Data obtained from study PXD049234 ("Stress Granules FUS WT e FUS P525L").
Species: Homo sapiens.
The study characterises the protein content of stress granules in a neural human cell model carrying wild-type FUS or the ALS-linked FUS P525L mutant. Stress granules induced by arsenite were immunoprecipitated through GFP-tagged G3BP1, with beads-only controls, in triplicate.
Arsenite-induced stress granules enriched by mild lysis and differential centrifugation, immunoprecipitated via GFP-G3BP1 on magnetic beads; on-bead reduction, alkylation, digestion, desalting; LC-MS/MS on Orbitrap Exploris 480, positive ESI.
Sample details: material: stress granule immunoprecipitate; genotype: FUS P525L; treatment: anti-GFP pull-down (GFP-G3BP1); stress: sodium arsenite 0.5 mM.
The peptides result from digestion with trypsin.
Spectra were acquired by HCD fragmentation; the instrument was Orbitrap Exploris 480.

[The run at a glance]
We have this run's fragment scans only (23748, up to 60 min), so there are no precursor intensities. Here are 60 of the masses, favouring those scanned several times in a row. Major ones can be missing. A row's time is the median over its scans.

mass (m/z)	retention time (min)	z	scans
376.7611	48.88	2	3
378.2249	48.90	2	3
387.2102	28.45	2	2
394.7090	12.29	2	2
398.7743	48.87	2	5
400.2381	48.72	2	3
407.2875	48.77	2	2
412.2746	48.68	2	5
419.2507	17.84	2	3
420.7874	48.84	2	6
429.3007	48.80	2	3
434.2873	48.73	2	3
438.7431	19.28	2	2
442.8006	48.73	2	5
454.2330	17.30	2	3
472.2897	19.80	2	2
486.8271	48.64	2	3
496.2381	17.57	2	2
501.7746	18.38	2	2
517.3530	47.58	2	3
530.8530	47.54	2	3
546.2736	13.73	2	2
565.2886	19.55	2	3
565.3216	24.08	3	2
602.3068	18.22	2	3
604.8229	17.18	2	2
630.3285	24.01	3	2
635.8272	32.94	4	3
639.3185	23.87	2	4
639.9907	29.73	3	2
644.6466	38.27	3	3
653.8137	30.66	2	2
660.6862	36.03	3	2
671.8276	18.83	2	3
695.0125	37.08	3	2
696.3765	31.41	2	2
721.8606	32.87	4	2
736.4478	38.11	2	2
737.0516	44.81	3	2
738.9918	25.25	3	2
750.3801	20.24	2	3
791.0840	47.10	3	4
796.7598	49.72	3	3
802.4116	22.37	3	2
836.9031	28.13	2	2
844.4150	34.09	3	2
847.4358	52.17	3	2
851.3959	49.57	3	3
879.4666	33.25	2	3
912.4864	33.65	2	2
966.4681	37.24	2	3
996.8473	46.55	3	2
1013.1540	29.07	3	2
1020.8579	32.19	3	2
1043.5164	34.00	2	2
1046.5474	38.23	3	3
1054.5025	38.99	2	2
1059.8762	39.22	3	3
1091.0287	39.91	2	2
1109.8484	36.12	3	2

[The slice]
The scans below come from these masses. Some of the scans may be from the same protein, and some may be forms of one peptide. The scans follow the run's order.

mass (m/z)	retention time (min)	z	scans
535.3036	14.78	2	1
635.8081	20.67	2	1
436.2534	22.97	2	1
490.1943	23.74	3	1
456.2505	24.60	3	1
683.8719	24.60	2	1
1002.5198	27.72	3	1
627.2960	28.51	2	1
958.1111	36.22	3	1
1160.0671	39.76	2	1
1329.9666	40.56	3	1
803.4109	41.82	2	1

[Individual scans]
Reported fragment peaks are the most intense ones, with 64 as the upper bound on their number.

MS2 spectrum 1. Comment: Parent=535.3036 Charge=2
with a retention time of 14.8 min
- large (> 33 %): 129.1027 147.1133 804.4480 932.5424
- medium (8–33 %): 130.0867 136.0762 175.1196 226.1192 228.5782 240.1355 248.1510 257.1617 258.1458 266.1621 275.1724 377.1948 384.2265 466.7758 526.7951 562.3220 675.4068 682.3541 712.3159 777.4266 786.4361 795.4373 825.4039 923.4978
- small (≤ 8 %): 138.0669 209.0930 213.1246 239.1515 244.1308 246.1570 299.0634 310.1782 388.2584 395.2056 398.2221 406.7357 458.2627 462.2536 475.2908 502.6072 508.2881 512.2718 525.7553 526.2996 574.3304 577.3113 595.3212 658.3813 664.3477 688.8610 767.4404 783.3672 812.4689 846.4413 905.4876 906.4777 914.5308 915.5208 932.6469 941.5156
Proposed peptide: HKELSSLQK
ID confidence: high
Next best: none found
Protein: Centrosomal protein of 44 kDa (CEP44, Q9C0F1)
Peak labels:
129.1027: y1-H2O
130.0867: y1-NH3
147.1133: y1
248.1510: b2-H2O
257.1617: y2-H2O
258.1458: y2-NH3
266.1621: b2
275.1724: y2
377.1948: b3-H2O
388.2584: y3
395.2056: b3
398.2221: b7(2+)
458.2627: y4-NH3
462.2536: b8(2+)
466.7758: y8(2+)
475.2908: y4
508.2881: b4
526.2996: precursor-H2O(2+)
526.7951: precursor-NH3(2+)
562.3220: y5
577.3113: b5-H2O
595.3212: b5
658.3813: y6-NH3
664.3477: b6-H2O
675.4068: y6
682.3541: b6
767.4404: a7
777.4266: b7-H2O
786.4361: y7-H2O
795.4373: b7
804.4480: y7
905.4876: b8-H2O
906.4777: b8-NH3
914.5308: y8-H2O
915.5208: y8-NH3
923.4978: b8
932.5424: y8

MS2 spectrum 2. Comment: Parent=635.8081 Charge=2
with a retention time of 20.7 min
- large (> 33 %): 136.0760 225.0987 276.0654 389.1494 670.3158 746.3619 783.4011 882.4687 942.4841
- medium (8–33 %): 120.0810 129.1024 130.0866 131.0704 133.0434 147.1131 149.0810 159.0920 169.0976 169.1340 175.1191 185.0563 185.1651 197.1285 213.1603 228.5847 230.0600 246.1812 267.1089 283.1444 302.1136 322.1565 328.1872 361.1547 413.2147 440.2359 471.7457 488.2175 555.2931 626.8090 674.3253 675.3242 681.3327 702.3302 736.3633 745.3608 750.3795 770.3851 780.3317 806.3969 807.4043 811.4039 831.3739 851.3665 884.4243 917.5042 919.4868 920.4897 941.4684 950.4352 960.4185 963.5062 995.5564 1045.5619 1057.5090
Proposed peptide: C(cam)DLVLDAAHEK
ID confidence: high
Next best: none found
Protein: Ataxin-2 (ATXN2, Q99700)
Peak labels:
129.1024: y1-H2O
130.0866: y1-NH3
133.0434: a1
147.1131: y1
276.0654: b2
328.1872: int(DLV)
361.1547: a3
389.1494: b3
413.2147: y3
488.2175: b4
555.2931: y5
626.8090: precursor-H2O(2+)
670.3158: y6
783.4011: y7
882.4687: y8
995.5564: y9

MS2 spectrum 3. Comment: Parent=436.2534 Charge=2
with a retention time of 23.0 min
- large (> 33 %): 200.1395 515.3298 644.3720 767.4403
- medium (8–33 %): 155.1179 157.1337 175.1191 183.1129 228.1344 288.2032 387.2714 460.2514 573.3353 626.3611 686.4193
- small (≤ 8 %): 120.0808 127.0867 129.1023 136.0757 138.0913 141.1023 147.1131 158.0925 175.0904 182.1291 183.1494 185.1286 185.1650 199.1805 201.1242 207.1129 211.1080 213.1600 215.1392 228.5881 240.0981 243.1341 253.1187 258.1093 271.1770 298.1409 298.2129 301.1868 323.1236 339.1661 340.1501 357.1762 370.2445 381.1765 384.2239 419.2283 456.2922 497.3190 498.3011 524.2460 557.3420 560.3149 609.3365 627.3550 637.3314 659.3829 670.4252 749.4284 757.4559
Proposed peptide: NLEQVLR
ID confidence: high
Next best: none found
Protein: Centrosomal protein of 44 kDa (CEP44, Q9C0F1)
Peak labels:
158.0925: y1-NH3
175.1191: y1
185.1650: int(VL-CO)
200.1395: a2
211.1080: b2-NH3
213.1600: int(VL)
215.1392: int(LE-CO)
228.1344: b2
240.0981: int(EQ-H2O)
243.1341: int(LE)
258.1093: int(EQ)
271.1770: y2-NH3
288.2032: y2
339.1661: b3-H2O
340.1501: b3-NH3
357.1762: b3
370.2445: y3-NH3
387.2714: y3
497.3190: y4-H2O
498.3011: y4-NH3
515.3298: y4
626.3611: y5-H2O
644.3720: y5
757.4559: y6

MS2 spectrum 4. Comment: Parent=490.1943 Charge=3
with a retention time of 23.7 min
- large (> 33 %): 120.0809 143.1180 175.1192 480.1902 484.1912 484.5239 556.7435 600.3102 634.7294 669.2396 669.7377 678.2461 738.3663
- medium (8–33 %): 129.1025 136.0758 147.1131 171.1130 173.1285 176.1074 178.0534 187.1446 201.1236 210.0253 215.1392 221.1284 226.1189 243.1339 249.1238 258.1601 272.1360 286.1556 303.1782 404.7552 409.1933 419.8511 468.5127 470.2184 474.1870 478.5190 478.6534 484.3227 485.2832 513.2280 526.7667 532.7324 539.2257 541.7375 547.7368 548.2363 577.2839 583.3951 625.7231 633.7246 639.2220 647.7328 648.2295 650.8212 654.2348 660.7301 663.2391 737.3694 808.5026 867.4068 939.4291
Proposed peptide: not identified

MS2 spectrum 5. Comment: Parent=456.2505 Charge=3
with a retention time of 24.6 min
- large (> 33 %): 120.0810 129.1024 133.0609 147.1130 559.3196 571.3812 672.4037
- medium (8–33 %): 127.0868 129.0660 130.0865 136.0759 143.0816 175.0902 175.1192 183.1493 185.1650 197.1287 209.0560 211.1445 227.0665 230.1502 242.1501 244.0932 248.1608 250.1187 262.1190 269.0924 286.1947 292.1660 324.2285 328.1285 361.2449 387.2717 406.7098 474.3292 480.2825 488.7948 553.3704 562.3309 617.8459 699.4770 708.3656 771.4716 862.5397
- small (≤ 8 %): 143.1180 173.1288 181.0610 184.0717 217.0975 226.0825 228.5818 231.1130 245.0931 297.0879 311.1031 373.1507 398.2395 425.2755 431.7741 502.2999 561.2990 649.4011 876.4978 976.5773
Proposed peptide: DQFNYKPILTK
ID confidence: high
Next best: none found
Protein: Centrosomal protein of 44 kDa (CEP44, Q9C0F1)
Peak labels:
120.0810: immonium F
129.1024: y1-H2O
130.0865: y1-NH3
136.0759: immonium Y
147.1130: y1
183.1493: int(PI-CO)
211.1445: int(PI)
226.0825: b2-H2O
227.0665: b2-NH3
230.1502: y2-H2O
244.0932: b2
248.1608: y2
262.1190: int(FN)
286.1947: y5(2+)
292.1660: int(YK)
324.2285: int(PIL)
361.2449: y3
373.1507: b3-H2O
425.2755: int(PILT)
431.7741: y7(2+)
474.3292: y4
480.2825: y8-NH3(2+)
488.7948: y8(2+)
502.2999: int(YKPI)
553.3704: y5-H2O
562.3309: y9(2+)
571.3812: y5
617.8459: y10-NH3(2+)
699.4770: y6
862.5397: y7
976.5773: y8

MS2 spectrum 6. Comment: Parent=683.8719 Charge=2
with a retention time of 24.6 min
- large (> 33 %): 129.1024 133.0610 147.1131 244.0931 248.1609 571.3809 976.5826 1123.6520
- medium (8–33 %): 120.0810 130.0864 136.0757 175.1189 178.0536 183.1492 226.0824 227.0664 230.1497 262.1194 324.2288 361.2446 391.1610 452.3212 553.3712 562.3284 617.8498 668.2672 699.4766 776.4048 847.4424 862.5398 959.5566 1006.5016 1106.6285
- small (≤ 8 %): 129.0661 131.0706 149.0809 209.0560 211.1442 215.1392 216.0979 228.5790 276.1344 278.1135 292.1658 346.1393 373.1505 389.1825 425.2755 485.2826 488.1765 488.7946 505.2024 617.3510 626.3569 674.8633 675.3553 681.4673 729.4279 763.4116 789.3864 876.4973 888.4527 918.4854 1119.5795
The same neutral mass as scan 5, at another charge and at about the same time. Recurring here: scan 5's y2, y3, y5, y6, y7, y8, y8(2+) and y9(2+).
Proposed peptide: DQFNYKPILTK
ID confidence: high
Next best: none found
Protein: Centrosomal protein of 44 kDa (CEP44, Q9C0F1)
Peak labels:
120.0810: immonium F
129.1024: y1-H2O
130.0864: y1-NH3
136.0757: immonium Y
147.1131: y1
183.1492: int(PI-CO)
211.1442: int(PI)
215.1392: int(LT)
216.0979: a2
226.0824: b2-H2O
227.0664: b2-NH3
230.1497: y2-H2O
244.0931: b2
248.1609: y2
262.1194: int(FN)
276.1344: int(QF)
278.1135: int(NY)
292.1658: int(YK)
324.2288: int(PIL)
361.2446: y3
373.1505: b3-H2O
391.1610: b3
425.2755: int(PILT)
452.3212: int(KPIL)
488.1765: b4-NH3
488.7946: y8(2+)
505.2024: b4
553.3712: y5-H2O
562.3284: y9(2+)
571.3809: y5
617.3510: y10-H2O(2+)
617.8498: y10-NH3(2+)
626.3569: y10(2+)
668.2672: b5
674.8633: precursor-H2O(2+)
675.3553: precursor-NH3(2+)
681.4673: y6-H2O
699.4766: y6
862.5398: y7
959.5566: y8-NH3
976.5826: y8
1006.5016: b8
1106.6285: y9-NH3
1119.5795: b9
1123.6520: y9

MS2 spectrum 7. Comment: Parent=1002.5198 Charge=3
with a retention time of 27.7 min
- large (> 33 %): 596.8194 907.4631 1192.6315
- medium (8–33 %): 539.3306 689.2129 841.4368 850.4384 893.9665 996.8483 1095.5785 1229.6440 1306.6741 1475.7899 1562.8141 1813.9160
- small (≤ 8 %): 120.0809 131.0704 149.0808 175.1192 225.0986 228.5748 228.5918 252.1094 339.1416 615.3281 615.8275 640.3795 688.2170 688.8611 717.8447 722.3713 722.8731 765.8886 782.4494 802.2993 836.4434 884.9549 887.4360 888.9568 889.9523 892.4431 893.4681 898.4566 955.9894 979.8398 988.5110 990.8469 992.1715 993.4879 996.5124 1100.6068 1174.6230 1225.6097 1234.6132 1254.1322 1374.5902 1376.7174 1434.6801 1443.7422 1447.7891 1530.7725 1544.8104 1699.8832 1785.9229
Proposed peptide: VSAGR(me2)GSISSGLEFVSHNPPSEAATPPVAR
ID confidence: very low
Next best: none found
Protein: Ataxin-2 (ATXN2, Q99700), if the peptide is right
Peak labels:
120.0809: immonium F
175.1192: y1
225.0986: int(SH)
252.1094: int(HN)
339.1416: int(SHN)
539.3306: y5
596.8194: y12(2+)
615.3281: b13(2+)
615.8275: b13(2+) M+1
640.3795: y6
688.8611: b14(2+)
722.3713: y14(2+)
722.8731: y14(2+) M+1
765.8886: y15(2+)
782.4494: y8
841.4368: b17-H2O(2+)
850.4384: b17(2+)
888.9568: y17(2+)
898.4566: b18-H2O(2+)
907.4631: b18(2+)
955.9894: b19(2+)
996.5124: precursor-H2O(3+)
996.8483: precursor-NH3(3+)
1095.5785: y11
1100.6068: b12
1174.6230: y12-H2O
1192.6315: y12
1225.6097: y24(2+)
1229.6440: b13
1254.1322: y25(2+)
1306.6741: y13
1376.7174: b14
1443.7422: y14
1447.7891: a15
1475.7899: b15
1530.7725: y15
1544.8104: b16-H2O
1562.8141: b16
1699.8832: b17
1785.9229: a18
1813.9160: b18

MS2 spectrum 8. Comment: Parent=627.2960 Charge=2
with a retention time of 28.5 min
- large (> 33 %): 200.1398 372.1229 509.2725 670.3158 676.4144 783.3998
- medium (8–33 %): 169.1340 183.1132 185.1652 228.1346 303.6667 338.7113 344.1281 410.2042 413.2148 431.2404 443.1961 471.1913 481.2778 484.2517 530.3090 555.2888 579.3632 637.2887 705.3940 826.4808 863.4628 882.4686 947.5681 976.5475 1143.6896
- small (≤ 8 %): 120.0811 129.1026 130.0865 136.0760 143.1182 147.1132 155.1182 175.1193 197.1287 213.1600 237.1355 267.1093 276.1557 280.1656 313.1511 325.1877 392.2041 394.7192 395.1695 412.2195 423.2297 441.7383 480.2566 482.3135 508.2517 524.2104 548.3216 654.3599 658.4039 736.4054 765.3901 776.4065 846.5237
Relative to scan 2, the neutral mass is about 17.02 Da lighter. The peaks in common include that scan's y1, y3, y5, y6, y7 and y8. Shifted by that mass: that scan's b3 to 372.1229, b4 to 471.1913.
Proposed peptide: C(pyrocam)DLVLDAAHEK
ID confidence: medium
Next best: none found
Protein: Ataxin-2 (ATXN2, Q99700), if the peptide is right
Peak labels:
129.1026: y1-H2O
130.0865: y1-NH3
147.1132: y1
276.1557: y2
344.1281: a3
372.1229: b3
392.2041: y7(2+)
395.1695: int(DAAH)
413.2148: y3
441.7383: y8(2+)
443.1961: a4
471.1913: b4
484.2517: y4
555.2888: y5
670.3158: y6
765.3901: y7-H2O
783.3998: y7
882.4686: y8

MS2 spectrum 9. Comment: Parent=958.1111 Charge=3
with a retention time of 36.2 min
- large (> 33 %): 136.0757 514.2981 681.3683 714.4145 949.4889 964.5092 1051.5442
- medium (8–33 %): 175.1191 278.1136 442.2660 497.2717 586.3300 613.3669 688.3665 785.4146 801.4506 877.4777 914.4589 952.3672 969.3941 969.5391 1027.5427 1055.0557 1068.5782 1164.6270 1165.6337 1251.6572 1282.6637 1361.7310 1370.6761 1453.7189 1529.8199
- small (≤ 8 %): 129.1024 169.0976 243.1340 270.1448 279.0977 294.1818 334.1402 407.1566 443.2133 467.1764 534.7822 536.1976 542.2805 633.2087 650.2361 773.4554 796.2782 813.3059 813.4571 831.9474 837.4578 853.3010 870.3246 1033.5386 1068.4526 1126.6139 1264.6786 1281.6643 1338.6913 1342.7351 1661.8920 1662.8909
Proposed peptide: YNEENYGVVSTYDSSLSSYTVPLER
ID confidence: high
Next best: none found
Protein: Ataxin-2 (ATXN2, Q99700)
Peak labels:
136.0757: immonium Y
175.1191: y1
278.1136: b2
279.0977: int(YD)
407.1566: b3
467.1764: int(STYD)
497.2717: y4-NH3
514.2981: y4
536.1976: b4
613.3669: y5
633.2087: b5-NH3
650.2361: b5
714.4145: y6
796.2782: b6-NH3
813.3059: b6
853.3010: b7-NH3
870.3246: b7
877.4777: y7
952.3672: b8-NH3
964.5092: y8
969.3941: b8
1033.5386: y9-H2O
1051.5442: y9
1164.6270: y10
1165.6337: y10 M+1
1251.6572: y11
1338.6913: y12
1453.7189: y13
Another precursor seems to contribute: IEFGVDEVIEPSDTLPR, 2+, precursor 958.49. Ions: b2 243.1340, y6 688.3665, y7 785.4146, y8 914.4589, y9 1027.5427, y10 1126.6139, y12 1370.6761

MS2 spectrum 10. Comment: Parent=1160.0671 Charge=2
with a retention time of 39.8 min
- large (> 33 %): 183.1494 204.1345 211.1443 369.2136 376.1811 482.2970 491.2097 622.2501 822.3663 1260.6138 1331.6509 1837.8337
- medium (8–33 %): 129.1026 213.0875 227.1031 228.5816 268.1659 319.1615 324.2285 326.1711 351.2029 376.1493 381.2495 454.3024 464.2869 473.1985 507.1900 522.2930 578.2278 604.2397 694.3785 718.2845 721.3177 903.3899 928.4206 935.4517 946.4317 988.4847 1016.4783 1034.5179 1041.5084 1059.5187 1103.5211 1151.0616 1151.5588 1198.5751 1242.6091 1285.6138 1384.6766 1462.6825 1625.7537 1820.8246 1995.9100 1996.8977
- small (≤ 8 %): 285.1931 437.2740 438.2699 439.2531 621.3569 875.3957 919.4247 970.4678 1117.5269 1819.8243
Proposed peptide: unidentified

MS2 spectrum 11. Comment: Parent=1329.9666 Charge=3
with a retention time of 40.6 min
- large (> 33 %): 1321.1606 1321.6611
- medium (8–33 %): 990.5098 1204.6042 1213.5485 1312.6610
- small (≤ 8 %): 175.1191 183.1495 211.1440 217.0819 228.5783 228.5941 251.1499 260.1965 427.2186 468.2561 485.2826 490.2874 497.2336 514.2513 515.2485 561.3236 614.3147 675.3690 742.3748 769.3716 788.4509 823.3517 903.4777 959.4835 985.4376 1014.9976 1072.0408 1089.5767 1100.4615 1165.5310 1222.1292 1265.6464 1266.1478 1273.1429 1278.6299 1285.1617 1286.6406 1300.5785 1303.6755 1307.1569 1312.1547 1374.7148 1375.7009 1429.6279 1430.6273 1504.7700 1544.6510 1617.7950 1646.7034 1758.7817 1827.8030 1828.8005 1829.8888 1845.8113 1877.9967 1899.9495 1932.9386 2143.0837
Proposed peptide: HLYNEDNVDISEDTLSPITDVNEAVDVSDLNATEIK
ID confidence: high
Next best: none found
Protein: Centrosomal protein of 44 kDa (CEP44, Q9C0F1)
Peak labels:
251.1499: b2
260.1965: y2
427.2186: int(PITD)
490.2874: y4
561.3236: y5
675.3690: y6
788.4509: y7
823.3517: b14(2+)
903.4777: y8
985.4376: b8
990.5098: y9
1014.9976: y19-NH3(2+)
1072.0408: y20(2+)
1089.5767: y10
1100.4615: b9
1204.6042: y11
1213.5485: b10
1286.6406: y12-NH3
1300.5785: b11
1303.6755: y12
1374.7148: y13
1429.6279: b12
1430.6273: b12 M+1
1544.6510: b13
1617.7950: y15
1758.7817: b15
1827.8030: b16-H2O
1828.8005: b16-NH3
1845.8113: b16
1932.9386: y18
2143.0837: y20

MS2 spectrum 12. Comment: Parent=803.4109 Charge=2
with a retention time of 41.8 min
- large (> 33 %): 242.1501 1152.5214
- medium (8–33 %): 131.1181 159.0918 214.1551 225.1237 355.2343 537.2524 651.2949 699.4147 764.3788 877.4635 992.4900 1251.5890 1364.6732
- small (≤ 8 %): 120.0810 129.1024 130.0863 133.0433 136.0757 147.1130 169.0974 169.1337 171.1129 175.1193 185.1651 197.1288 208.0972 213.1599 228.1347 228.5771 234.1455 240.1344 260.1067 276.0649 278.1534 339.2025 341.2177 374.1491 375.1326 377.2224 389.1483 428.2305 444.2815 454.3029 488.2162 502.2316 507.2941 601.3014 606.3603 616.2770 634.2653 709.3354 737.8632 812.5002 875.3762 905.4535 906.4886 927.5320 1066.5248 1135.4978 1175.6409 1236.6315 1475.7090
Proposed peptide: IQIVC(cam)DILNC(cam)VMK
ID confidence: high
Next best: none found
Protein: Centrosomal protein of 44 kDa (CEP44, Q9C0F1)
Peak labels:
129.1024: y1-H2O
130.0863: y1-NH3
133.0433: immonium C(cam)
147.1130: y1
185.1651: int(IV-CO)
213.1599: int(IV)
214.1551: a2
225.1237: b2-NH3
228.1347: int(LN)
242.1501: b2
260.1067: int(VC(cam))
276.0649: int(C(cam)D)
278.1534: y2
341.2177: int(QIV)
355.2343: b3
374.1491: int(NC(cam)V)
375.1326: int(VC(cam)D)
377.2224: y3
389.1483: int(C(cam)DI)
454.3029: b4
488.2162: int(IVC(cam)D)
502.2316: int(C(cam)DIL)
537.2524: y4
634.2653: y5-NH3
651.2949: y5
737.8632: y12-H2O(2+)
764.3788: y6
877.4635: y7
992.4900: y8
1135.4978: y9-NH3
1152.5214: y9
1251.5890: y10
1364.6732: y11
1475.7090: y12-NH3

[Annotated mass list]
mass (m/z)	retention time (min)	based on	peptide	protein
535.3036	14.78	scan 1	HKELSSLQK	CEP44
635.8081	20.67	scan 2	C(cam)DLVLDAAHEK	ATXN2
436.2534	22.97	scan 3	NLEQVLR	CEP44
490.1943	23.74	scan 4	unknown	-
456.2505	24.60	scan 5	DQFNYKPILTK	CEP44
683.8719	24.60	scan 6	DQFNYKPILTK	CEP44
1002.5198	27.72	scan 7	VSAGR(me2)GSISSGLEFVSHNPPSEAATPPVAR (only a guess)	ATXN2, if the peptide is right
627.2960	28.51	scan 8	C(pyrocam)DLVLDAAHEK (uncertain)	ATXN2, if the peptide is right
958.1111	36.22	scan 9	YNEENYGVVSTYDSSLSSYTVPLER	ATXN2
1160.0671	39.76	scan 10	unknown	-
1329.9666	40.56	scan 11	HLYNEDNVDISEDTLSPITDVNEAVDVSDLNATEIK	CEP44
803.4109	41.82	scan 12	IQIVC(cam)DILNC(cam)VMK	CEP44

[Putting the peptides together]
- Scans 1, 3, 5, 6, 11 and 12: 5 peptides of Centrosomal protein of 44 kDa (CEP44, Q9C0F1). These scans cover residues 12-18, 83-93, 106-118, 120-128 and 177-212 of its 390 residues.
- Scans 2 and 9: 2 peptides of Ataxin-2 (ATXN2, Q99700). These scans cover residues 301-311 and 404-428 of its 1313 residues. Scans 7 and 8 may belong here too.